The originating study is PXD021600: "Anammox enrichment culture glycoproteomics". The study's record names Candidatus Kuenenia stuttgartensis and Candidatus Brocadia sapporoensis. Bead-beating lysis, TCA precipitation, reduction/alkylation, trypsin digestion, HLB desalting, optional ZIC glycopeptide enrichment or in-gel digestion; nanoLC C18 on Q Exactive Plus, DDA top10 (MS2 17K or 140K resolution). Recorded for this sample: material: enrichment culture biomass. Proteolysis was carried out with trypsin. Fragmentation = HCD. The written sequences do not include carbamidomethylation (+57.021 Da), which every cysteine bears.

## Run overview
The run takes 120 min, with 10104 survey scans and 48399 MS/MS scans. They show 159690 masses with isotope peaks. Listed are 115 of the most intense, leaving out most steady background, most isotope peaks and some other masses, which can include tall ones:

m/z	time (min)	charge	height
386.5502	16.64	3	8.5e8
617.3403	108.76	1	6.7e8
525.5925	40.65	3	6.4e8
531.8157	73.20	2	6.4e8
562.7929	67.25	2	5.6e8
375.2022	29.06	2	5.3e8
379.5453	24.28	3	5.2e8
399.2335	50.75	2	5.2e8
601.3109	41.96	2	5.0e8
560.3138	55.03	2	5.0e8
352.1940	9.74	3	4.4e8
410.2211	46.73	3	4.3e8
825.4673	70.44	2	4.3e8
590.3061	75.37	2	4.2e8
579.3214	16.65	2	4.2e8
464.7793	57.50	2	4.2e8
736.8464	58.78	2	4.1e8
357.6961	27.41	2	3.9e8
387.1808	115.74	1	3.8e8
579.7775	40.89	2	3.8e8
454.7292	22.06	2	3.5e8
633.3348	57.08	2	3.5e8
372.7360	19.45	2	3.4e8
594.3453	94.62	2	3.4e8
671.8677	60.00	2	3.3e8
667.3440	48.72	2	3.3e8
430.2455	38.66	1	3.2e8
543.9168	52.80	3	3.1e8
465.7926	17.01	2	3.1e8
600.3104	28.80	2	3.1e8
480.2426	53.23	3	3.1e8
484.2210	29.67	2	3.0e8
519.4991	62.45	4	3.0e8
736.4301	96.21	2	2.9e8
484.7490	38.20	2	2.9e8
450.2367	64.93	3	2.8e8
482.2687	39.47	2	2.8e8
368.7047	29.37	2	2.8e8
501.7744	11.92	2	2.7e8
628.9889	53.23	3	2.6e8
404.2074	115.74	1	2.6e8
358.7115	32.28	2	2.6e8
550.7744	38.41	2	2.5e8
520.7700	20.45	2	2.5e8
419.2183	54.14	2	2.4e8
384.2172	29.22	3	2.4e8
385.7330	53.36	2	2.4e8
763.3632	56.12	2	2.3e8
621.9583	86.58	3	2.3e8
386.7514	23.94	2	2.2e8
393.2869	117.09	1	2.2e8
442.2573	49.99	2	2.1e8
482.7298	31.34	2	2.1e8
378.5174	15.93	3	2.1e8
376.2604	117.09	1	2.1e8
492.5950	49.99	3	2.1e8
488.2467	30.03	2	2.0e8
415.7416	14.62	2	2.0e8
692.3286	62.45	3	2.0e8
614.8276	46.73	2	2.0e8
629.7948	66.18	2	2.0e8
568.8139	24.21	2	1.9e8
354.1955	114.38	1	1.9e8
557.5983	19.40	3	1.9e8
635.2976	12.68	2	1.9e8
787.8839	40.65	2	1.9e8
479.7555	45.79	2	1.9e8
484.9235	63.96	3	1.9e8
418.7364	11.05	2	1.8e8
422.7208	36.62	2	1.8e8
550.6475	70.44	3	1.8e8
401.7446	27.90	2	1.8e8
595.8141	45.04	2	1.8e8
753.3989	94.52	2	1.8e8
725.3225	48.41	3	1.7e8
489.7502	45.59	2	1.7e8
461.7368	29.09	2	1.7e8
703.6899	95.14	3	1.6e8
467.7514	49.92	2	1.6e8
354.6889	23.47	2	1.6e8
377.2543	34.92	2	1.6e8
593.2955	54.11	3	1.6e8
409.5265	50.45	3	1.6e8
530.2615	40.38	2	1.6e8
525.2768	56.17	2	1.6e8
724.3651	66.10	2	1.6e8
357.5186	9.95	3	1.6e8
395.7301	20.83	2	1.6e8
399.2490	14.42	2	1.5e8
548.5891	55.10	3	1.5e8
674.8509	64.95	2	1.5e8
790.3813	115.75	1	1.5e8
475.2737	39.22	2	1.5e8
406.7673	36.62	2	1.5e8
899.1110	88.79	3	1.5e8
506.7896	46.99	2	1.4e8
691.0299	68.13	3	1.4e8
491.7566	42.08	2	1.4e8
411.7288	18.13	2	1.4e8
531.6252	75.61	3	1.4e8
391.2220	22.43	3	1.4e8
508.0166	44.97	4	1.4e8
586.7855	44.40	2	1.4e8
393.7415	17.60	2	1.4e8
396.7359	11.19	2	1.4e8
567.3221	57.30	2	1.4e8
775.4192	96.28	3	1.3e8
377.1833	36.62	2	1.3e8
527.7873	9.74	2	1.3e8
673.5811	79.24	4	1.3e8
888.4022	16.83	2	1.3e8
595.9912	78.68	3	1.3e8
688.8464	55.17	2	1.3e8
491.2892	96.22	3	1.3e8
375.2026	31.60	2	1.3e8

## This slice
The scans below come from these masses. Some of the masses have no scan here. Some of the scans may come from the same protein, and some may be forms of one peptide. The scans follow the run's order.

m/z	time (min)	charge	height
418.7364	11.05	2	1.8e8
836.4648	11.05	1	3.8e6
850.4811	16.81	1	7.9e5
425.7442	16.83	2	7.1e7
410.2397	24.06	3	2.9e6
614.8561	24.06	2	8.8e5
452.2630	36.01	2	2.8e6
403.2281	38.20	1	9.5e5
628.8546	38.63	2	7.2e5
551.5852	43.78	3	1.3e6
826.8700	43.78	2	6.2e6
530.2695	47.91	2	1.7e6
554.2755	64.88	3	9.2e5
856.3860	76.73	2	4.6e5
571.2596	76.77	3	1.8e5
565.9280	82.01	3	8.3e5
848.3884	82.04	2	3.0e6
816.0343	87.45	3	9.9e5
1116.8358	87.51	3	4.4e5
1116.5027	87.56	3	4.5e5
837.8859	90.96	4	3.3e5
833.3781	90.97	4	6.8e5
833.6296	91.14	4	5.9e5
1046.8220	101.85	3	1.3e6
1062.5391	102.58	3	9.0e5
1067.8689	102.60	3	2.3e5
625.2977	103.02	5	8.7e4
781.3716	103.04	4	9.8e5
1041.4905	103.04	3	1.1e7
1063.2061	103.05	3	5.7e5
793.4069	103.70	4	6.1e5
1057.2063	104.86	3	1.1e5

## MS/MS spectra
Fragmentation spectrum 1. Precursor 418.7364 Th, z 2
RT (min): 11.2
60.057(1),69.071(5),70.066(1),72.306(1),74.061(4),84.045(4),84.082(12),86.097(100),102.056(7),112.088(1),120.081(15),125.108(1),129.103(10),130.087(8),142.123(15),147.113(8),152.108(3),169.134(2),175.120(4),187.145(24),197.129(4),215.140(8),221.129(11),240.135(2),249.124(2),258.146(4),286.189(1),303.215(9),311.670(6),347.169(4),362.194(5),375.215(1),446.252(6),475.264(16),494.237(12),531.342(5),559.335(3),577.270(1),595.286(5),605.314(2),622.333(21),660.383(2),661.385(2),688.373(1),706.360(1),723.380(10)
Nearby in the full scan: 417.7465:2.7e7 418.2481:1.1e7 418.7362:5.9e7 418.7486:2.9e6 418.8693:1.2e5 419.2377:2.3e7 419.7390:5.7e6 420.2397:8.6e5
Proposed sequence: ITFGDRK
Chance of being right: 95%
Interpreted peaks:
* 74.061 = imm(T)
* 84.082 = imm(K-NH3)
* 86.097 = imm(L/I)
* 112.088 = imm(R-NH3)
* 120.081 = imm(F)
* 129.103 = y1-H2O
* 130.087 = y1-NH3
* 147.113 = y1
* 187.145 = a2
* 197.129 = b2-H2O
* 215.140 = b2
* 221.129 = TF-CO internal
* 249.124 = TF internal
* 286.189 = y2-NH3
* 303.215 = y2
* 311.670 = y5(2+)
* 362.194 = y6(2+)
* 475.264 = y4
* 622.333 = y5
* 706.360 = y6-NH3
* 723.380 = y6

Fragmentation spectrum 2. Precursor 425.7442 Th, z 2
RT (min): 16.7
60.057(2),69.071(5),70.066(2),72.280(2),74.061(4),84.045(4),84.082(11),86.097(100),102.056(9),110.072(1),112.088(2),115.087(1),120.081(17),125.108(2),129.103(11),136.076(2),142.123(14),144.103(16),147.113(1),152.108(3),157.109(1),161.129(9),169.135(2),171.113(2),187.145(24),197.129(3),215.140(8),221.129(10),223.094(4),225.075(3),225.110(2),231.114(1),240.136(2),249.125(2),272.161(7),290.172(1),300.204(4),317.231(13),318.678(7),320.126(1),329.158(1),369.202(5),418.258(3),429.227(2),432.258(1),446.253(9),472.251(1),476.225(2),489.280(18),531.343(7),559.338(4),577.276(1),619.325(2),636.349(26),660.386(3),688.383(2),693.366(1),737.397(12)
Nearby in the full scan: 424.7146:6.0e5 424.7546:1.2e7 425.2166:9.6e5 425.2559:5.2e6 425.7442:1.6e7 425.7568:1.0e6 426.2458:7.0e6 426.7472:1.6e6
Against scan 1, this peptide measures about 14.02 Da heavier. Shared peaks include that scan's b2 and y1. Shifted by that mass, divided by the ion's charge: that scan's y2 to 317.231, y4 to 489.280, y5 to 636.349, y5(2+) to 318.678, y6 to 737.397.
Proposed sequence: ITFGDR[Methyl]K
Chance of being right: 90%
Interpreted peaks:
* 74.061 = imm(T)
* 84.082 = imm(K-NH3)
* 86.097 = imm(L/I)
* 120.081 = imm(F)
* 129.103 = y1-H2O
* 147.113 = y1
* 187.145 = a2
* 197.129 = b2-H2O
* 215.140 = b2
* 221.129 = TF-CO internal
* 231.114 = TF-H2O internal
* 249.125 = TF internal
* 300.204 = y2-NH3
* 317.231 = y2
* 318.678 = y5(2+)
* 320.126 = FGD internal
* 369.202 = y6(2+)
* 432.258 = y3
* 472.251 = y4-NH3
* 489.280 = y4
* 619.325 = y5-NH3
* 636.349 = y5
* 737.397 = y6

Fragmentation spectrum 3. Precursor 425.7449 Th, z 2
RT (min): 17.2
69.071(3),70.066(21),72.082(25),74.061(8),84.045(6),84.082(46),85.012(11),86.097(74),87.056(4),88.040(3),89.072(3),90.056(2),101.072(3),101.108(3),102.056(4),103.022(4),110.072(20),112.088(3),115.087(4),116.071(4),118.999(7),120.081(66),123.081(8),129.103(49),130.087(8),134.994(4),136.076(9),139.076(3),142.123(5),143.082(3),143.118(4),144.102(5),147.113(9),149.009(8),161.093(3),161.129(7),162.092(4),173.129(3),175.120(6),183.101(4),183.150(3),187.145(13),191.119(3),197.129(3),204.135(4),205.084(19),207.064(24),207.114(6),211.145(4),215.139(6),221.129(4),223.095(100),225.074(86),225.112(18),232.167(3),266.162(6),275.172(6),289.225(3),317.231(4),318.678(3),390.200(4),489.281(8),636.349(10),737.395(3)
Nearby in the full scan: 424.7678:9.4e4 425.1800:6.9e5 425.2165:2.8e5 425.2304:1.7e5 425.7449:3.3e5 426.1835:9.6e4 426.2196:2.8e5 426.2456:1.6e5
Same precursor as scan 2 and at about the same time. Shared peaks include that scan's b2, y1, y2, y4, y5, y5(2+) and y6.
Proposed sequence: ITFGDR[Methyl]K
Chance of being right: 70%
Not ruled out: other 30%
Interpreted peaks:
* 74.061 = imm(T)
* 84.082 = imm(K-NH3)
* 86.097 = imm(L/I)
* 88.040 = imm(D)
* 101.108 = imm(K)
* 120.081 = imm(F)
* 129.103 = y1-H2O
* 130.087 = y1-NH3
* 147.113 = y1
* 187.145 = a2
* 197.129 = b2-H2O
* 215.139 = b2
* 317.231 = y2
* 318.678 = y5(2+)
* 489.281 = y4
* 636.349 = y5
* 737.395 = y6

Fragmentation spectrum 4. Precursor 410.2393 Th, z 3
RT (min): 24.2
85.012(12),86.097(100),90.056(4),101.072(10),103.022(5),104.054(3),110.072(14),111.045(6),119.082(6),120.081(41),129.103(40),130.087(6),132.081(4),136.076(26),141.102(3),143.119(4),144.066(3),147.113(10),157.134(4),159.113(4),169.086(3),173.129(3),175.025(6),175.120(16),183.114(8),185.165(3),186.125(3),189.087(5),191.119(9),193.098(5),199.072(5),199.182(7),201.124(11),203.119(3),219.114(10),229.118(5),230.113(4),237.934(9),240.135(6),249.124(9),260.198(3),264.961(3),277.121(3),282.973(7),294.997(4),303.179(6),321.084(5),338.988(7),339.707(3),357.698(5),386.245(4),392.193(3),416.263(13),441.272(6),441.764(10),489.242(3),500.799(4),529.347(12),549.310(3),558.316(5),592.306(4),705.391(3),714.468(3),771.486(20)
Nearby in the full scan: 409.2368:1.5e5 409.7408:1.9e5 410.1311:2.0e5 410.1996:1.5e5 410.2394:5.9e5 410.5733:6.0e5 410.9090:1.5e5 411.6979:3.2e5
Proposed sequence: LDTQGGKIIQR
Chance of being right: 99%
Interpreted peaks:
* 86.097 = imm(L/I)
* 101.072 = imm(Q)
* 175.120 = y1
* 201.124 = a2
* 229.118 = b2
* 303.179 = y2
* 386.245 = y7(2+)
* 416.263 = y3
* 441.764 = y8-NH3(2+)
* 500.799 = y9(2+)
* 529.347 = y4
* 549.310 = y10-H2O(2+)
* 558.316 = y10(2+)
* 714.468 = y6
* 771.486 = y7

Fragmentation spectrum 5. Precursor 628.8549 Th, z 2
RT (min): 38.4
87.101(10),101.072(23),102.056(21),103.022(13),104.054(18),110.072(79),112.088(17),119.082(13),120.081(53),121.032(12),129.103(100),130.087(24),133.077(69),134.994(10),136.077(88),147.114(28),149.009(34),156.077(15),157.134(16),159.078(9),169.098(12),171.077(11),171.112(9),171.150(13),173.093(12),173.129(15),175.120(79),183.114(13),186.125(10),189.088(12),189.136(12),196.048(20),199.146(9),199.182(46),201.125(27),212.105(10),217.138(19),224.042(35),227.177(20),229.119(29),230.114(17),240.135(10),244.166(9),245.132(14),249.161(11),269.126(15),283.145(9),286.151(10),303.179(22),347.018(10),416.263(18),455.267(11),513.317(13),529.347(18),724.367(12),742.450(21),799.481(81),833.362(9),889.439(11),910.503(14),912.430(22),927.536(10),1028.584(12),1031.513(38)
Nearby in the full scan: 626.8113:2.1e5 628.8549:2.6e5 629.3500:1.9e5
Compared with scan 4, the neutral mass is about 28.00 Da heavier. Shared peaks include scan 4's b2, y1, y2, y3 and y4. Moved by the same mass: scan 4's y7 to 799.481.
Proposed sequence: LDTQGGK[Formyl]IIQR
Chance of being right: 90%
Interpreted peaks:
* 101.072 = imm(Q)
* 112.088 = imm(R-NH3)
* 175.120 = y1
* 201.125 = a2
* 229.119 = b2
* 286.151 = y2-NH3
* 303.179 = y2
* 416.263 = y3
* 529.347 = y4
* 799.481 = y7
* 927.536 = y8
* 1028.584 = y9

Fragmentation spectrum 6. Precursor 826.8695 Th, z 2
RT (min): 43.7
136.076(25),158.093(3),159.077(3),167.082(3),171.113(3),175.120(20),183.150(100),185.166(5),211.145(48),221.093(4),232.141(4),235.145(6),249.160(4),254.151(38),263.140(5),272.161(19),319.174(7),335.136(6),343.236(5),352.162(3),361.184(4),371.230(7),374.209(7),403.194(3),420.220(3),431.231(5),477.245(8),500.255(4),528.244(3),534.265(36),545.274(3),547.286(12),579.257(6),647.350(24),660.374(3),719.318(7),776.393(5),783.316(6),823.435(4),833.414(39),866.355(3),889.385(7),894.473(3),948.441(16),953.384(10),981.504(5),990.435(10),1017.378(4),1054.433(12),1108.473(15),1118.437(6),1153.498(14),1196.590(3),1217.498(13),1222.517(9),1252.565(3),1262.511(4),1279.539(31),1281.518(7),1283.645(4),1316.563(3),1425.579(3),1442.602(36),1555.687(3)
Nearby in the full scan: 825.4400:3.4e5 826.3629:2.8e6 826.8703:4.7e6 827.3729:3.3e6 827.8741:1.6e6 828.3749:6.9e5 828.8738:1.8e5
Proposed sequence: PIYGNCDGEIGGTSGR
Chance of being right: 99%
Interpreted peaks:
* 136.076 = imm(Y)
* 158.093 = y1-NH3
* 159.077 = GT internal
* 171.113 = IG internal
* 175.120 = y1
* 183.150 = a2
* 211.145 = b2
* 221.093 = YG internal
* 232.141 = y2
* 319.174 = y3
* 335.136 = YGN internal
* 374.209 = b3
* 403.194 = y4-NH3
* 420.220 = y4
* 431.231 = b4
* 477.245 = y5
* 528.244 = b5-NH3
* 534.265 = y6
* 545.274 = b5
* 647.350 = y7
* 776.393 = y8
* 833.414 = y9
* 948.441 = y10
* 1108.473 = y11
* 1222.517 = y12
* 1262.511 = y13-NH3
* 1279.539 = y13
* 1316.563 = b13-H2O
* 1425.579 = y14-NH3
* 1442.602 = y14
* 1555.687 = y15

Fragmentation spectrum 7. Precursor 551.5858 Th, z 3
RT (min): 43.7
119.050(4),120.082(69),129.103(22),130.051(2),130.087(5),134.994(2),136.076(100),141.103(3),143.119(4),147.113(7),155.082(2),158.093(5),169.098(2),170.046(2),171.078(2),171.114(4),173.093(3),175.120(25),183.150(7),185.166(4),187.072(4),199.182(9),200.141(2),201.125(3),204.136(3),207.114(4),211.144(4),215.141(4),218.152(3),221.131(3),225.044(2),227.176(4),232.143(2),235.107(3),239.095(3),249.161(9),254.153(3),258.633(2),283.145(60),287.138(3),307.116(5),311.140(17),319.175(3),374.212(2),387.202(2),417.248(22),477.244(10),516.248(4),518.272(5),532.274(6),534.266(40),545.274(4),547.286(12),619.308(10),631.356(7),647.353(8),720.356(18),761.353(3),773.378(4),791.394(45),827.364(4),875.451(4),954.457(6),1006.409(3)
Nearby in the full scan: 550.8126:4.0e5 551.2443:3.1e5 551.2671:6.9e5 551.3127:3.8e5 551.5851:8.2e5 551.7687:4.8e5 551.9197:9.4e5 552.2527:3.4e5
The same neutral mass as scan 6, at another charge and at about the same time. Shared peaks include scan 6's b3, b5, y1, y2, y3, y5, y6 and y7.
Proposed sequence: PIYGNCDGEIGGTSGR
Chance of being right: 99%
Interpreted peaks:
* 136.076 = imm(Y)
* 158.093 = y1-NH3
* 175.120 = y1
* 183.150 = a2
* 211.144 = b2
* 232.143 = y2
* 258.633 = y6-H2O(2+)
* 319.175 = y3
* 374.212 = b3
* 477.244 = y5
* 516.248 = y6-H2O
* 534.266 = y6
* 545.274 = b5
* 647.353 = y7
* 1006.409 = b9

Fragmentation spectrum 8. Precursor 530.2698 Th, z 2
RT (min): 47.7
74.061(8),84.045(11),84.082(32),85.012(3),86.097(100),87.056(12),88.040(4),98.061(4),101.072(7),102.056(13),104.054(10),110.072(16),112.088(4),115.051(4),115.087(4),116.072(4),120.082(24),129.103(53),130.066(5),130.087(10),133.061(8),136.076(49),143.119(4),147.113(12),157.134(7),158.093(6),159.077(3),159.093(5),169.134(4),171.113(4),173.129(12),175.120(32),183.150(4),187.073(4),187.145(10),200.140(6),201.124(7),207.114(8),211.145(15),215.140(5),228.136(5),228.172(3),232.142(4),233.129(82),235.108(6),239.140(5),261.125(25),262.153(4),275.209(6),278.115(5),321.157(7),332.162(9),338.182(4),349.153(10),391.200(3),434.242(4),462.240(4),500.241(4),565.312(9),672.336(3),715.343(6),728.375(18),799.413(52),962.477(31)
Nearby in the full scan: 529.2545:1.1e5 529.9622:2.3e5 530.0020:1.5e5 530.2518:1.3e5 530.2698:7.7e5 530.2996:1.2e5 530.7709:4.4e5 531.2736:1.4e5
Proposed sequence: PYAYNLYR
Chance of being right: 99%
Interpreted peaks:
* 86.097 = imm(L/I)
* 87.056 = imm(N)
* 112.088 = imm(R-NH3)
* 136.076 = imm(Y)
* 158.093 = y1-NH3
* 175.120 = y1
* 200.140 = NL-CO internal
* 207.114 = YA-CO internal
* 228.136 = NL internal
* 233.129 = a2
* 235.108 = YA internal
* 261.125 = b2
* 278.115 = YN internal
* 321.157 = y2-NH3
* 332.162 = b3
* 338.182 = y2
* 349.153 = AYN internal
* 391.200 = YNL internal
* 434.242 = y3-NH3
* 462.240 = AYNL internal
* 565.312 = y4
* 728.375 = y5
* 799.413 = y6
* 962.477 = y7

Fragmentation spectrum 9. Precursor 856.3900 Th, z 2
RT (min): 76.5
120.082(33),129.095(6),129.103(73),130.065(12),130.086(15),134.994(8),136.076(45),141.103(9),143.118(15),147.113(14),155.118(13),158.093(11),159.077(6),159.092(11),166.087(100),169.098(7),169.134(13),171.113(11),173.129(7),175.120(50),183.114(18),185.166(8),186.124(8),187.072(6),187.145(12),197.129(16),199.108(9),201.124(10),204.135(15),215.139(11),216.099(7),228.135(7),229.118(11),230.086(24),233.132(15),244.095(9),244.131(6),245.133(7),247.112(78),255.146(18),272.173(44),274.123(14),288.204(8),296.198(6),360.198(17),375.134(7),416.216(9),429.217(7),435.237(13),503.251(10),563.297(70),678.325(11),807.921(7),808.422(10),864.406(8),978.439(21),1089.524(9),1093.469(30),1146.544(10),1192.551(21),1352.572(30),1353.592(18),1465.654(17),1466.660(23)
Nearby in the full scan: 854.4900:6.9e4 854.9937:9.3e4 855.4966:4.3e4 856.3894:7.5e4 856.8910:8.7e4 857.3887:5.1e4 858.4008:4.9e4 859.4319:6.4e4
Proposed sequence: VM[Oxidation]ICVDNWDGAYPR
Chance of being right: 99%
Interpreted peaks:
* 136.076 = imm(Y)
* 158.093 = y1-NH3
* 159.092 = imm(W)
* 175.120 = y1
* 183.114 = b2-CH4SO
* 244.095 = DGA internal
* 247.112 = b2
* 255.146 = y2-NH3
* 272.173 = y2
* 274.123 = IC internal
* 296.198 = b3-CH4SO
* 360.198 = b3
* 375.134 = CVD internal
* 435.237 = y3
* 563.297 = y5
* 678.325 = y6
* 864.406 = y7
* 978.439 = y8
* 1093.469 = y9
* 1192.551 = y10
* 1352.572 = y11
* 1465.654 = y12
* 1466.660 = y12 M+1

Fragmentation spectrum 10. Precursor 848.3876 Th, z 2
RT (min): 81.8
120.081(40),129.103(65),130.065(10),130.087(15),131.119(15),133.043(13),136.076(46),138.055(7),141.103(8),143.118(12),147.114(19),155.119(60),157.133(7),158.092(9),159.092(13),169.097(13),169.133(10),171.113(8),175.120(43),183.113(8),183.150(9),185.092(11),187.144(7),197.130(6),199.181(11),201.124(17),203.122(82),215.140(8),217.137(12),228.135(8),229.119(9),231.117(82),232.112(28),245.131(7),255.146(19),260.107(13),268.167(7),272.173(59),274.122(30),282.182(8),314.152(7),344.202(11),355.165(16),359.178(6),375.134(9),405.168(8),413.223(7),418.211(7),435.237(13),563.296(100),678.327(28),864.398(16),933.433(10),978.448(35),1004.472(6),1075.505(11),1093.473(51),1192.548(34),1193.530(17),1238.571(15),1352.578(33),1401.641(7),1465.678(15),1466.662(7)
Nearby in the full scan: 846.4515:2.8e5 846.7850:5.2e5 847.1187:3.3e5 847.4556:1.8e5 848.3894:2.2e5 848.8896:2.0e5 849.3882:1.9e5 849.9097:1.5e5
Against scan 9, this peptide measures about 16.00 Da lighter. Recurring here: that scan's y3, y5, y6, y7, y8, y9, y10 and y11. Moved by the same mass: that scan's b3 to 344.202.
Proposed sequence: VMICVDNWDGAYPR
Chance of being right: 99%
Interpreted peaks:
* 133.043 = imm(C(cam))
* 136.076 = imm(Y)
* 158.092 = y1-NH3
* 159.092 = imm(W)
* 175.120 = y1
* 203.122 = a2
* 217.137 = MI-CO internal
* 231.117 = b2
* 232.112 = CV-CO internal
* 245.131 = MI internal
* 255.146 = y2-NH3
* 260.107 = CV internal
* 272.173 = y2
* 274.122 = IC internal
* 344.202 = b3
* 375.134 = CVD internal
* 405.168 = MIC internal
* 418.211 = y3-NH3
* 435.237 = y3
* 563.296 = y5
* 678.327 = y6
* 864.398 = y7
* 978.448 = y8
* 1093.473 = y9
* 1192.548 = y10
* 1352.578 = y11

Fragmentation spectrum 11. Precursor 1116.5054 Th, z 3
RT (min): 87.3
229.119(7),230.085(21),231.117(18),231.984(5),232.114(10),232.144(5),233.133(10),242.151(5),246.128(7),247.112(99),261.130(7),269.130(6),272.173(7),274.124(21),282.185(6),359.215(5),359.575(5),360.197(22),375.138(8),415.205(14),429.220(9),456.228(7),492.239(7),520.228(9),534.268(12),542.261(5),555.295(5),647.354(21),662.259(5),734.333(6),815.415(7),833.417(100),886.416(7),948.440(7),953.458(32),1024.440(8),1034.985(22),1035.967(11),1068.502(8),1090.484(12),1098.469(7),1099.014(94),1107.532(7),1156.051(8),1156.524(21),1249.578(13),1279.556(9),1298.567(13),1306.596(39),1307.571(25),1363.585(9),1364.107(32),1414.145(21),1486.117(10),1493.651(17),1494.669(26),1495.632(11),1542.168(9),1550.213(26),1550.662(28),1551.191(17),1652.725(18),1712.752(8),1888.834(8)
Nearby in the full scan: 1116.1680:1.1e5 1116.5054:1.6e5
Proposed sequence: VM[Oxidation]ICVDNWDGAYPRPIYGNCDGEIGGTSGR via the M+2 peak
Chance of being right: 99%
Interpreted peaks:
* 232.144 = y2
* 233.133 = M[Oxidation]I-CO internal
* 246.128 = IC-CO internal
* 247.112 = b2
* 261.130 = M[Oxidation]I internal
* 274.124 = IC internal
* 360.197 = b3
* 375.138 = CVD internal
* 456.228 = b4-CH4SO
* 520.228 = b4
* 534.268 = y6
* 647.354 = y7
* 734.333 = b6
* 815.415 = y9-H2O
* 833.417 = y9
* 948.440 = y10
* 953.458 = y18(2+)
* 1034.985 = y19(2+)
* 1090.484 = y21-NH3(2+)
* 1099.014 = y21(2+)
* 1156.524 = y22(2+)
* 1249.578 = y23(2+)
* 1279.556 = y13
* 1306.596 = y24(2+)
* 1364.107 = y25(2+)
* 1493.651 = y27(2+)
* 1550.213 = y28(2+)
* 1652.725 = y16
* 1888.834 = y18-NH3

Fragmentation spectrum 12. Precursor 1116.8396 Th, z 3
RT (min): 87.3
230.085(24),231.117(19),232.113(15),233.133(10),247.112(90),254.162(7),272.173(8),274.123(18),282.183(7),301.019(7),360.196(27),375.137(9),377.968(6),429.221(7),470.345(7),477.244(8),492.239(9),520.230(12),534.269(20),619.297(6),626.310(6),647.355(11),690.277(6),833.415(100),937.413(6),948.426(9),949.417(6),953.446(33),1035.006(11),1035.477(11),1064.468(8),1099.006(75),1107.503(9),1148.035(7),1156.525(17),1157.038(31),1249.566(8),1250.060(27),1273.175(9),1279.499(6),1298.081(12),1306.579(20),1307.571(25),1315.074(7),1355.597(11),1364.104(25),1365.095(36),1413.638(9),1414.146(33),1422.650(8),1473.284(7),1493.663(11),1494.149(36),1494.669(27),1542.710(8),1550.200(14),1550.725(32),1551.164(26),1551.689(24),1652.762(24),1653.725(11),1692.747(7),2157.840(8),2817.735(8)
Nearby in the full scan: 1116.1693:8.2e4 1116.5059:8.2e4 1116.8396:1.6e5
Proposed sequence: VM[Oxidation]ICVDNWDGAYPRPIYGNCDGEIGGTSGR via the M+3 peak
Chance of being right: 99%
Interpreted peaks:
* 247.112 = b2
* 254.162 = PR internal
* 274.123 = IC internal
* 360.196 = b3
* 375.137 = CVD internal
* 477.244 = y5
* 520.230 = b4
* 534.269 = y6
* 619.297 = b5
* 647.355 = y7
* 833.415 = y9
* 953.446 = y18(2+)
* 1099.006 = y21(2+)
* 1156.525 = y22(2+)
* 1249.566 = y23(2+)
* 1250.060 = y23(2+) M+1
* 1298.081 = y24-NH3(2+)
* 1306.579 = y24(2+)
* 1355.597 = y25-NH3(2+)
* 1364.104 = y25(2+)
* 1413.638 = y26(2+)
* 1414.146 = y26(2+) M+1
* 1493.663 = y27(2+)
* 1550.200 = y28(2+)
* 1652.762 = y16

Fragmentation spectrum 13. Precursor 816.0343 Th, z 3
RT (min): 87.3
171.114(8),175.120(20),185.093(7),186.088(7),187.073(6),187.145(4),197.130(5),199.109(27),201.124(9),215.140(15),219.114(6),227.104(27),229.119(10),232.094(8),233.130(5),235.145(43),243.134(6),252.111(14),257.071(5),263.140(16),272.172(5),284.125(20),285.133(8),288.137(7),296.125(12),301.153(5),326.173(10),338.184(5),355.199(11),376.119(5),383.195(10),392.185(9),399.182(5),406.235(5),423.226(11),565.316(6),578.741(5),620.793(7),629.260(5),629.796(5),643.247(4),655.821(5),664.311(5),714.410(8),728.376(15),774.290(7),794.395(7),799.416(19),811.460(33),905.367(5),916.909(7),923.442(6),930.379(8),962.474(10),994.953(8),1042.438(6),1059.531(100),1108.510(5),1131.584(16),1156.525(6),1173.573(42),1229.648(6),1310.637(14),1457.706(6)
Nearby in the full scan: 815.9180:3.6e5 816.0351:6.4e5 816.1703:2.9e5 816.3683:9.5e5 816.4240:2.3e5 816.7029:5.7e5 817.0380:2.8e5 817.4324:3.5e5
Compared with scan 8, this peptide measures about 1386.56 Da heavier. Shared peaks include that scan's y1, y2, y4, y5, y6 and y7.
Proposed sequence: SGSPEGVMDEFHNPYAYNLYR
Chance of being right: 99%
Interpreted peaks:
* 175.120 = y1
* 232.094 = b3
* 284.125 = PEG internal
* 288.137 = GVM internal
* 338.184 = y2
* 376.119 = MDE internal
* 383.195 = PEGV internal
* 399.182 = FHN internal
* 565.316 = y4
* 629.260 = PEGVMD internal
* 655.821 = y10(2+)
* 728.376 = y5
* 799.416 = y6
* 916.909 = y14(2+)
* 962.474 = y7
* 994.953 = y16(2+)
* 1059.531 = y8
* 1173.573 = y9
* 1310.637 = y10
* 1457.706 = y11

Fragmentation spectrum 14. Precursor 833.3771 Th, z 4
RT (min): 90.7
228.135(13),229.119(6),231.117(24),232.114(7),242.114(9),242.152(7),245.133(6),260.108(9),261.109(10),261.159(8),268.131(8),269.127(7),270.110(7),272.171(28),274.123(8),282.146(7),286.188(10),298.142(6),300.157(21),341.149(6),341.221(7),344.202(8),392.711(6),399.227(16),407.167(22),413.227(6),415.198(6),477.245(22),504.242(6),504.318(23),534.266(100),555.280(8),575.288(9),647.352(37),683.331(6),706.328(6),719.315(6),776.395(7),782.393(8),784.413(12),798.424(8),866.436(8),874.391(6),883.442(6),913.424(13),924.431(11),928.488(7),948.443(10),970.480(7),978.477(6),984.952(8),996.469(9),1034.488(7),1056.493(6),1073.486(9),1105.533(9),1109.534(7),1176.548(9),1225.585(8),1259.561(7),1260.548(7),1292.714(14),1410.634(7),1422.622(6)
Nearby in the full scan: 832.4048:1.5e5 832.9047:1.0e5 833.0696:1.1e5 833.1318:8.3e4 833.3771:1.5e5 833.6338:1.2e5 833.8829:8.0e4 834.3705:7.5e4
Proposed sequence: VMICVDNWDGAYPRPIYGNCDGEIGGTSGR via the M+1 peak
Chance of being right: 30%
Not ruled out: VMICVDN[Deamidated]WDGAYPRPIYGNCDGEIGGTSGR 15%; VMICVDNWDGAYPRPIYGN[Deamidated]CDGEIGGTSGR 15%; other 40%
Either deamidation, or the instrument picked a heavier isotope.
Interpreted peaks under the best match:
* 228.135 = IGG internal
* 231.117 = b2
* 282.146 = GEI-H2O internal
* 300.157 = GEI internal
* 344.202 = b3
* 477.245 = y5
* 534.266 = y6
* 647.352 = y7
* 776.395 = y8
* 948.443 = y10

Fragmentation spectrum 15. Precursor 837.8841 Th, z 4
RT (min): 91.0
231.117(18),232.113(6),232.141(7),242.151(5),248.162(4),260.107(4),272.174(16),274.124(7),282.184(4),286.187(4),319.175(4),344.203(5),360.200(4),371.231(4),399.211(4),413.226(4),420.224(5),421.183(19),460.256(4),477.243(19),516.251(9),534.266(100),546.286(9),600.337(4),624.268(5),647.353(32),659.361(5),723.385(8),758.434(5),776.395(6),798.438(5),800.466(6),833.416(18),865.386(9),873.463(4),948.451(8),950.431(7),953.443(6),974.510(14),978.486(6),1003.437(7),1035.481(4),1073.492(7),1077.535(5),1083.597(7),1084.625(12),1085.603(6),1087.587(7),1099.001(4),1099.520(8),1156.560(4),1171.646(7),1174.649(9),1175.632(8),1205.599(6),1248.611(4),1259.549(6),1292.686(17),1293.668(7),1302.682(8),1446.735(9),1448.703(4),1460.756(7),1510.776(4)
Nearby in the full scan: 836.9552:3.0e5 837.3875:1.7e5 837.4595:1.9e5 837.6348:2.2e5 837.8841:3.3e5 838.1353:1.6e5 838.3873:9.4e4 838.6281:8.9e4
Proposed sequence: VMICVDNW[Oxidation]DGAYPRPIYGNCDGEIGGTSGR via the M+3 peak
Chance of being right: 85%
Not ruled out: other 15%
Interpreted peaks:
* 231.117 = b2
* 232.113 = CV-CO internal
* 232.141 = y2
* 260.107 = CV internal
* 274.124 = IC internal
* 319.175 = y3
* 344.203 = b3
* 420.224 = y4
* 477.243 = y5
* 516.251 = y6-H2O
* 534.266 = y6
* 647.353 = y7
* 776.395 = y8
* 833.416 = y9
* 948.451 = y10
* 953.443 = y18(2+)
* 1099.001 = y21(2+)

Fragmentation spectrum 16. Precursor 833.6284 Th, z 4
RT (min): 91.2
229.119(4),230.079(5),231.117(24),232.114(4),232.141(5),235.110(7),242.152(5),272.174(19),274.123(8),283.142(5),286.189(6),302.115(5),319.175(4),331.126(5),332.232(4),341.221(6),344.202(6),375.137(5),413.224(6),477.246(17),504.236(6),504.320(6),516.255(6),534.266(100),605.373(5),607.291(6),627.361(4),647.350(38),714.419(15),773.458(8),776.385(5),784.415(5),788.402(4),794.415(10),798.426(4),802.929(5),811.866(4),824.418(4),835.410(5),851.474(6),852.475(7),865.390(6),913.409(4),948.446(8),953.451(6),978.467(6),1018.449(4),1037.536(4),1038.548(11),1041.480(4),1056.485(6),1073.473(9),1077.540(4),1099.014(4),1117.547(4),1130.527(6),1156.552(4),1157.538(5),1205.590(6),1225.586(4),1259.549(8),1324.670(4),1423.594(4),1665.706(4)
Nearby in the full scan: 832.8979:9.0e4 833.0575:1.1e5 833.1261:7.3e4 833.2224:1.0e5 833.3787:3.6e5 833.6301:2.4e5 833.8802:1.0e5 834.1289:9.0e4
Proposed sequence: VMICVDNWDGAYPRPIYGNCDGEIGGTSGR via the M+2 peak
Chance of being right: 80%
Not ruled out: VMICVDN[Deamidated]WDGAYPRPIYGNCDGEIGGTSGR via the M+1 peak 10%
Either deamidation, or the instrument picked a heavier isotope.
Interpreted peaks under the best match:
* 230.079 = DN internal
* 231.117 = b2
* 232.141 = y2
* 235.110 = AY internal
* 274.123 = IC internal
* 302.115 = WD internal
* 319.175 = y3
* 344.202 = b3
* 375.137 = CVD internal
* 477.246 = y5
* 504.236 = b4
* 516.255 = y6-H2O
* 534.266 = y6
* 627.361 = PRPIY internal
* 647.350 = y7
* 948.446 = y10
* 953.451 = y18(2+)
* 1018.449 = b8
* 1099.014 = y21(2+)

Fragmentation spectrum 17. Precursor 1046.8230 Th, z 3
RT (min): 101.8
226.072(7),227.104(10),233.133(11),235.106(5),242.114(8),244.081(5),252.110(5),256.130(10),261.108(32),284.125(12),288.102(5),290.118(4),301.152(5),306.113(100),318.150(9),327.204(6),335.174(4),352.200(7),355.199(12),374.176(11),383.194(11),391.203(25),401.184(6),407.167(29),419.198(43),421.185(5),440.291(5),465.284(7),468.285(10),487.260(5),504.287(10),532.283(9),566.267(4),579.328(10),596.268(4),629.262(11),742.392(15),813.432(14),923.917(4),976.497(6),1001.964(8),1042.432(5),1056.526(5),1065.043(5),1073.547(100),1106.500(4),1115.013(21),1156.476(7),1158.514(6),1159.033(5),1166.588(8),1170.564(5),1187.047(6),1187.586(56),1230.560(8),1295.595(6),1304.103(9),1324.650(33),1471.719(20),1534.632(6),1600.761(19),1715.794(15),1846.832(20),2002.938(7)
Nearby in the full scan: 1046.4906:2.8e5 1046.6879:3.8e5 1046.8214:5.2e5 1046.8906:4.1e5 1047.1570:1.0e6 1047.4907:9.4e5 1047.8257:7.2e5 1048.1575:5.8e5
Proposed sequence: TGM[Oxidation]IIFSGSPEGVMDEFHNPYAYNLYR[Methyl]
Chance of being right: 90%
Interpreted peaks:
* 227.104 = PE internal
* 242.114 = b3-CH4SO
* 252.110 = HN internal
* 284.125 = PEG internal
* 288.102 = b3-H2O
* 306.113 = b3
* 318.150 = GM[Oxidation]I internal
* 335.174 = y2-NH3
* 352.200 = y2
* 355.199 = b4-CH4SO
* 383.194 = PEGV internal
* 391.203 = a4
* 401.184 = b4-H2O
* 419.198 = b4
* 465.284 = y3
* 468.285 = b5-CH4SO
* 504.287 = a5
* 532.283 = b5
* 579.328 = y4
* 629.262 = PEGVMD internal
* 742.392 = y5
* 813.432 = y6
* 923.917 = y14(2+)
* 976.497 = y7
* 1001.964 = y16(2+)
* 1056.526 = y8-NH3
* 1073.547 = y8
* 1106.500 = y18-NH3(2+)
* 1115.013 = y18(2+)
* 1170.564 = y9-NH3
* 1187.047 = y20(2+)
* 1187.586 = y9
* 1230.560 = y21(2+)
* 1304.103 = y22(2+)
* 1324.650 = y10
* 1471.719 = y11
* 1600.761 = y12
* 1715.794 = y13
* 1846.832 = y14
* 2002.938 = y16

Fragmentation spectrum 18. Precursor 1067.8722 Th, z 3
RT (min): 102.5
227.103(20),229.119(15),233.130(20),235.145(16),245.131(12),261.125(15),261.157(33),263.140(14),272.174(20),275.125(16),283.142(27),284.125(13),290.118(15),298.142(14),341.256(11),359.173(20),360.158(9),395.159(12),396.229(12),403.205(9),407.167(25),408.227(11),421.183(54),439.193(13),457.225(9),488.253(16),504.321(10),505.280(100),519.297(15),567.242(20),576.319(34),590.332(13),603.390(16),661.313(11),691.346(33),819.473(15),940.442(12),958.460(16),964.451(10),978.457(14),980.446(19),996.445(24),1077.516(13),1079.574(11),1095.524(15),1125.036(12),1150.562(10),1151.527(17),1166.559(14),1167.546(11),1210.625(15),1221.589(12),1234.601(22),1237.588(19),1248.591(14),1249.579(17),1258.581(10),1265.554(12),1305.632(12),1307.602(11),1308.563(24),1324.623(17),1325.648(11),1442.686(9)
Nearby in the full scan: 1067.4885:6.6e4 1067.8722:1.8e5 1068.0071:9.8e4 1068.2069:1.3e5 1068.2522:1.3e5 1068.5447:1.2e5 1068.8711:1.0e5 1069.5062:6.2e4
Proposed sequence: KIVYVESPYMNWGVGQLAAVSW[Dioxidation]DAPFNK
Chance of being right: 85%
Not ruled out: other 15%
Interpreted peaks:
* 261.157 = y2
* 284.125 = DAP internal
* 341.256 = b3
* 359.173 = PFN internal
* 408.227 = y3
* 457.225 = NWGV internal
* 488.253 = y4-NH3
* 504.321 = b4
* 505.280 = y4
* 576.319 = y5
* 603.390 = b5
* 691.346 = y6
* 819.473 = b7
* 996.445 = y8
* 1077.516 = y9-H2O
* 1079.574 = b9
* 1095.524 = y9
* 1166.559 = y10
* 1210.625 = b10
* 1237.588 = y11

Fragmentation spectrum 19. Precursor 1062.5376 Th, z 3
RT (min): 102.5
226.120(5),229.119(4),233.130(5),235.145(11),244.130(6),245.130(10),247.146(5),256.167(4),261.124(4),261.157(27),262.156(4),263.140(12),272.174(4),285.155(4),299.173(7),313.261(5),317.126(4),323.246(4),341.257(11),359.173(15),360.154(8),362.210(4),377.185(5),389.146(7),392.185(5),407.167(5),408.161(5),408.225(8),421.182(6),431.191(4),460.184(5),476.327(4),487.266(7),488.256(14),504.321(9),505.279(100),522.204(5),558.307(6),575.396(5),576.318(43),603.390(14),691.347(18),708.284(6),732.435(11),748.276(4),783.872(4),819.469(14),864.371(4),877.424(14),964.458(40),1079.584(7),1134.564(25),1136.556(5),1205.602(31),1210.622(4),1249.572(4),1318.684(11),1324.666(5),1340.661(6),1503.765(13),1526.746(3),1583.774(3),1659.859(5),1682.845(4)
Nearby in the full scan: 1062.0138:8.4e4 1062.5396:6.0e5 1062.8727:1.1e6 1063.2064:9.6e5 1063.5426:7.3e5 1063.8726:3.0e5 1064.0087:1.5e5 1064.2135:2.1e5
Against scan 18, this peptide measures about 16.00 Da lighter. The peaks in common include that scan's b5, b7, b9, y2, y3, y4, y5 and y6.
Proposed sequence: KIVYVESPYM[Oxidation]NWGVGQLAAVSWDAPFNK
Chance of being right: 90%
Not ruled out: KIVYVESPYMNW[Oxidation]GVGQLAAVSWDAPFNK 5%
The peaks do not settle the modification site.
Interpreted peaks under the best match:
* 229.119 = VE internal
* 233.130 = PY-CO internal
* 235.145 = VY-CO internal
* 244.130 = y2-NH3
* 245.130 = PF internal
* 256.167 = LAA internal
* 261.124 = PY internal
* 261.157 = y2
* 263.140 = VY internal
* 285.155 = VGQ internal
* 299.173 = GQL internal
* 313.261 = a3
* 323.246 = b3-H2O
* 341.257 = b3
* 359.173 = PFN internal
* 362.210 = VYV internal
* 389.146 = SWD internal
* 392.185 = YVE internal
* 408.161 = PYM[Oxidation] internal
* 408.225 = y3
* 460.184 = SWDA internal
* 476.327 = a4
* 487.266 = y4-H2O
* 488.256 = y4-NH3
* 504.321 = b4
* 505.279 = y4
* 522.204 = PYM[Oxidation]N internal
* 575.396 = a5
* 576.318 = y5
* 603.390 = b5
* 691.347 = y6
* 708.284 = PYM[Oxidation]NW internal
* 732.435 = b6
* 783.872 = b13-NH3(2+)
* 819.469 = b7
* 877.424 = y7
* 964.458 = y8
* 1079.584 = b9
* 1134.564 = y10
* 1205.602 = y11
* 1318.684 = y12
* 1340.661 = b11
* 1503.765 = y14
* 1526.746 = b12
* 1583.774 = b13
* 1659.859 = y16
* 1682.845 = b14

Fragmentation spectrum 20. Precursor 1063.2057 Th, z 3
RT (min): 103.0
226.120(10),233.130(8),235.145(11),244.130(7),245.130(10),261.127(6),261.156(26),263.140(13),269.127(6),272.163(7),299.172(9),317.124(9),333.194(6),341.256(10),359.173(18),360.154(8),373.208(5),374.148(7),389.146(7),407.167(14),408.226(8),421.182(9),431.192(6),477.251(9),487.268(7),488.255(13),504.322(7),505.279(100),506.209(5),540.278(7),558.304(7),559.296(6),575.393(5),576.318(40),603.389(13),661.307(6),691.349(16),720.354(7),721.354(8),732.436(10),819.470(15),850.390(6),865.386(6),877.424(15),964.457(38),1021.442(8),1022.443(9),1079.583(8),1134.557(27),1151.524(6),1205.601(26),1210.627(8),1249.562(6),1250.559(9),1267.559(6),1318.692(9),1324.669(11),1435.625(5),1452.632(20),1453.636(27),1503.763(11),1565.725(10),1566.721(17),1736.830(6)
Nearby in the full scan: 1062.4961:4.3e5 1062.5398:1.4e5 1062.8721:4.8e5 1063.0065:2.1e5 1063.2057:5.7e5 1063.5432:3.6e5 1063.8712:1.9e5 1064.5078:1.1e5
Proposed sequence: KIVYVESPYMNW[Oxidation]GVGQLAAVSWDAPFNK via the M+2 peak
Chance of being right: 98%
Interpreted peaks:
* 233.130 = PY-CO internal
* 235.145 = VY-CO internal
* 244.130 = y2-NH3
* 245.130 = PF internal
* 261.127 = PY internal
* 261.156 = y2
* 263.140 = VY internal
* 299.172 = GQL internal
* 317.124 = NW[Oxidation] internal
* 341.256 = b3
* 359.173 = W[Oxidation]GV internal
* 374.148 = NW[Oxidation]G internal
* 389.146 = SWD internal
* 408.226 = y3
* 431.192 = DAPF internal
* 487.268 = y4-H2O
* 488.255 = y4-NH3
* 504.322 = b4
* 505.279 = y4
* 506.209 = PYMN internal
* 559.296 = y5-NH3
* 575.393 = a5
* 576.318 = y5
* 603.389 = b5
* 691.349 = y6
* 732.436 = b6
* 819.470 = b7
* 877.424 = y7
* 964.457 = y8
* 1079.583 = b9
* 1134.557 = y10
* 1205.601 = y11
* 1210.627 = b10
* 1318.692 = y12
* 1324.669 = b11
* 1503.763 = y14
* 1566.721 = b13-NH3

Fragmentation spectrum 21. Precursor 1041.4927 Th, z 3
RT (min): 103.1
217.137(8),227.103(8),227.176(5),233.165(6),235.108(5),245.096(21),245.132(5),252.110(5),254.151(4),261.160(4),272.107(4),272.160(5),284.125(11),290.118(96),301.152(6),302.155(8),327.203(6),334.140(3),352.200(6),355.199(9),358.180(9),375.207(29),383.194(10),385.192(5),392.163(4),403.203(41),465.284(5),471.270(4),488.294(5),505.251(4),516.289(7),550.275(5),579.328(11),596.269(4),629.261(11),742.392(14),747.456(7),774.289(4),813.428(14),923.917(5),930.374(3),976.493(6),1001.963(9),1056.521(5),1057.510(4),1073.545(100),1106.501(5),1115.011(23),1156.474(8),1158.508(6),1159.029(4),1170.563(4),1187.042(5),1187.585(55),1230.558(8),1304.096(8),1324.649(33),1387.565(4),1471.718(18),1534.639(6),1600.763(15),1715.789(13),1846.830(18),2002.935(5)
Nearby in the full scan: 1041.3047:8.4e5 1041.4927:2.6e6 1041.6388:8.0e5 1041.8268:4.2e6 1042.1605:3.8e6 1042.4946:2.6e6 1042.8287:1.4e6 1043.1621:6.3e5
Against scan 17, this peptide measures about 15.99 Da lighter. Shared peaks include that scan's y14, y14(2+), y16, y16(2+), y18(2+), y20(2+), y21(2+) and y22(2+). Shifted by that mass: that scan's b3 to 290.118, b4 to 403.203, b5 to 516.289.
Proposed sequence: TGMIIFSGSPEGVMDEFHNPYAYNLYR[Methyl]
Chance of being right: 90%
Interpreted peaks:
* 217.137 = MI-CO internal
* 227.103 = PE internal
* 227.176 = II internal
* 233.165 = IF-CO internal
* 235.108 = FS internal
* 245.132 = MI internal
* 252.110 = HN internal
* 261.160 = IF internal
* 272.107 = b3-H2O
* 284.125 = PEG internal
* 290.118 = b3
* 302.155 = GMI internal
* 352.200 = y2
* 375.207 = a4
* 383.194 = PEGV internal
* 385.192 = b4-H2O
* 403.203 = b4
* 465.284 = y3
* 488.294 = a5
* 516.289 = b5
* 579.328 = y4
* 629.261 = PEGVMD internal
* 742.392 = y5
* 813.428 = y6
* 923.917 = y14(2+)
* 976.493 = y7
* 1001.963 = y16(2+)
* 1056.521 = y8-NH3
* 1073.545 = y8
* 1106.501 = y18-NH3(2+)
* 1115.011 = y18(2+)
* 1170.563 = y9-NH3
* 1187.042 = y20(2+)
* 1187.585 = y9
* 1230.558 = y21(2+)
* 1304.096 = y22(2+)
* 1324.649 = y10
* 1471.718 = y11
* 1600.763 = y12
* 1715.789 = y13
* 1846.830 = y14
* 2002.935 = y16

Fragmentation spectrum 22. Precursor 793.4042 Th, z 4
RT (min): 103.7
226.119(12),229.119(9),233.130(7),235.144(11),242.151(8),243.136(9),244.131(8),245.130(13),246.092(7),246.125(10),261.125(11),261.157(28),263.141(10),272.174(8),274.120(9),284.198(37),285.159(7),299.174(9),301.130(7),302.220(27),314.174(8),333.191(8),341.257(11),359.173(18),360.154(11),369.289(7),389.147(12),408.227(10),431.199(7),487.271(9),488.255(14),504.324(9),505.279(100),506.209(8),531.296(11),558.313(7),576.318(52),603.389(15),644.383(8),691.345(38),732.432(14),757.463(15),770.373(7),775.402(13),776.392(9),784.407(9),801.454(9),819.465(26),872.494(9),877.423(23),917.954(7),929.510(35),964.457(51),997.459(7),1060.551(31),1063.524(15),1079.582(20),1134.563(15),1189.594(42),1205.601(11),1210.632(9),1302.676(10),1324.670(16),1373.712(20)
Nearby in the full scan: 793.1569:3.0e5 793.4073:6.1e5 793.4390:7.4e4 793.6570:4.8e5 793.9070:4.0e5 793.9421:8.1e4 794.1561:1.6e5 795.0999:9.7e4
Proposed sequence: KIVYVESPYMNWGVGQLAAVSWDAPFNK via the M+1 peak
Chance of being right: 95%
Interpreted peaks:
* 229.119 = VE internal
* 233.130 = PY-CO internal
* 235.144 = VY-CO internal
* 242.151 = QL internal
* 244.131 = y2-NH3
* 245.130 = PF internal
* 246.092 = MN internal
* 246.125 = SW-CO internal
* 261.125 = PY internal
* 261.157 = y2
* 263.141 = VY internal
* 274.120 = SW internal
* 285.159 = VGQ internal
* 299.174 = GQL internal
* 301.130 = NW internal
* 341.257 = b3
* 359.173 = PFN internal
* 389.147 = SWD internal
* 408.227 = y3
* 487.271 = y4-H2O
* 488.255 = y4-NH3
* 504.324 = b4
* 505.279 = y4
* 506.209 = PYMN internal
* 576.318 = y5
* 603.389 = b5
* 691.345 = y6
* 732.432 = b6
* 801.454 = b7-H2O
* 819.465 = b7
* 877.423 = y7
* 917.954 = b16-NH3(2+)
* 964.457 = y8
* 1063.524 = y9
* 1079.582 = b9
* 1134.563 = y10
* 1205.601 = y11
* 1210.632 = b10
* 1324.670 = b11

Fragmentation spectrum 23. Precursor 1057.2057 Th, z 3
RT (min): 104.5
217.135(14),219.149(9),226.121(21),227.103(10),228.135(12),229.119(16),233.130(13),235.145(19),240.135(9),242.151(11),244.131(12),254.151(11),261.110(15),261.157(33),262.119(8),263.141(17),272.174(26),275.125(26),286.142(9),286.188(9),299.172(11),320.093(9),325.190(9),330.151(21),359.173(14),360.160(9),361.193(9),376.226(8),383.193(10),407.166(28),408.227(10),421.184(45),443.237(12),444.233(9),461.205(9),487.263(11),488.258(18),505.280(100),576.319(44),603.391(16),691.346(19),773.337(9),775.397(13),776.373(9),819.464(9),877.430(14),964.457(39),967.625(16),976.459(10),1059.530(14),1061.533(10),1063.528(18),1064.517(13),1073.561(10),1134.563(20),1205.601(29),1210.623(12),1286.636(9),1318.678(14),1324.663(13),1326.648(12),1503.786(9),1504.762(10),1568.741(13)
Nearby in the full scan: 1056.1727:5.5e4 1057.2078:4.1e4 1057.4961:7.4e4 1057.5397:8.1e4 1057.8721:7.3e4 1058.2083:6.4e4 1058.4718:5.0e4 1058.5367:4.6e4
Against scan 19, the neutral mass is about 16.00 Da lighter. Recurring here: that scan's y4, y5, y6, y7, y8, y10, y11 and y12. Moved by the same mass: scan 19's b11 to 1324.663.
Proposed sequence: KIVYVESPYMNWGVGQLAAVSWDAPFNK
Chance of being right: 99%
Interpreted peaks:
* 229.119 = VE internal
* 235.145 = VY-CO internal
* 242.151 = QL internal
* 244.131 = y2-NH3
* 261.157 = y2
* 262.119 = FN internal
* 263.141 = VY internal
* 299.172 = GQL internal
* 359.173 = PFN internal
* 376.226 = IVY internal
* 408.227 = y3
* 488.258 = y4-NH3
* 505.280 = y4
* 576.319 = y5
* 603.391 = b5
* 691.346 = y6
* 819.464 = b7
* 877.430 = y7
* 964.457 = y8
* 1063.528 = y9
* 1134.563 = y10
* 1205.601 = y11
* 1210.623 = b10
* 1318.678 = y12
* 1324.663 = b11

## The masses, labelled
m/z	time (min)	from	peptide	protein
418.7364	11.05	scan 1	ITFGDRK	kuste2861
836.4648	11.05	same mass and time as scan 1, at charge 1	ITFGDRK	kuste2861
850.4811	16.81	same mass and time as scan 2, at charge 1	ITFGDR[Methyl]K	kuste2861
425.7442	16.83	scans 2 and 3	ITFGDR[Methyl]K	kuste2861
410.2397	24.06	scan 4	LDTQGGKIIQR	kuste2861
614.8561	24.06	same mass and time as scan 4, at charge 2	LDTQGGKIIQR	kuste2861
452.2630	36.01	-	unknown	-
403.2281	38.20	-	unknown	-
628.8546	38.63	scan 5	LDTQGGK[Formyl]IIQR	kuste2861
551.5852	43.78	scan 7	PIYGNCDGEIGGTSGR	kuste2861
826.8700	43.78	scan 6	PIYGNCDGEIGGTSGR	kuste2861
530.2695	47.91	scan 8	PYAYNLYR	kuste2861
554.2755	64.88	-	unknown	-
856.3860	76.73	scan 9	VM[Oxidation]ICVDNWDGAYPR	kuste2861
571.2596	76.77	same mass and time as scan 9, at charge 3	VM[Oxidation]ICVDNWDGAYPR	kuste2861
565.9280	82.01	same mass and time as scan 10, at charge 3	VMICVDNWDGAYPR	kuste2861
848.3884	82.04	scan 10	VMICVDNWDGAYPR	kuste2861
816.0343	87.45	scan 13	SGSPEGVMDEFHNPYAYNLYR	kuste2861
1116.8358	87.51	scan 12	VM[Oxidation]ICVDNWDGAYPRPIYGNCDGEIGGTSGR via the M+3 peak	kuste2861
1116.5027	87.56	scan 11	VM[Oxidation]ICVDNWDGAYPRPIYGNCDGEIGGTSGR via the M+2 peak	kuste2861
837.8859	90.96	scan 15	VMICVDNW[Oxidation]DGAYPRPIYGNCDGEIGGTSGR via the M+3 peak	kuste2861
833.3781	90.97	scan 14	VMICVDNWDGAYPRPIYGNCDGEIGGTSGR via the M+1 peak (only a guess)	kuste2861, if the peptide is right
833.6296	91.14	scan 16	VMICVDNWDGAYPRPIYGNCDGEIGGTSGR via the M+2 peak (uncertain)	kuste2861
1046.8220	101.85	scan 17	TGM[Oxidation]IIFSGSPEGVMDEFHNPYAYNLYR[Methyl]	kuste2861
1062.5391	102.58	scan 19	KIVYVESPYM[Oxidation]NWGVGQLAAVSWDAPFNK (site uncertain)	kuste2861
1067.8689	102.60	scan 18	KIVYVESPYMNWGVGQLAAVSW[Dioxidation]DAPFNK	kuste2861
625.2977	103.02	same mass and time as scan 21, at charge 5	TGMIIFSGSPEGVMDEFHNPYAYNLYR[Methyl]	kuste2861
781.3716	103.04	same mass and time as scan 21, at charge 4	TGMIIFSGSPEGVMDEFHNPYAYNLYR[Methyl]	kuste2861
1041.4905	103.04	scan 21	TGMIIFSGSPEGVMDEFHNPYAYNLYR[Methyl]	kuste2861
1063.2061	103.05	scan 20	KIVYVESPYMNW[Oxidation]GVGQLAAVSWDAPFNK via the M+2 peak	kuste2861
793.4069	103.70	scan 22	KIVYVESPYMNWGVGQLAAVSWDAPFNK via the M+1 peak	kuste2861
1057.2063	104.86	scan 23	KIVYVESPYMNWGVGQLAAVSWDAPFNK	kuste2861

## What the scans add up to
- Scans 1, 2, 4, 5, 6, 7, 8, 9, 10, 11, 12, 13, 15, 16, 17, 18, 19, 20, 21, 22 and 23: 9 peptides of Hydrazine synthase subunit alpha (kuste2861, Q1Q0T2, Kuenenia stuttgartiensis). These scans cover residues 190-227, 284-313 and 318-351 of its 809 residues. Scans 3 and 14 may belong here too.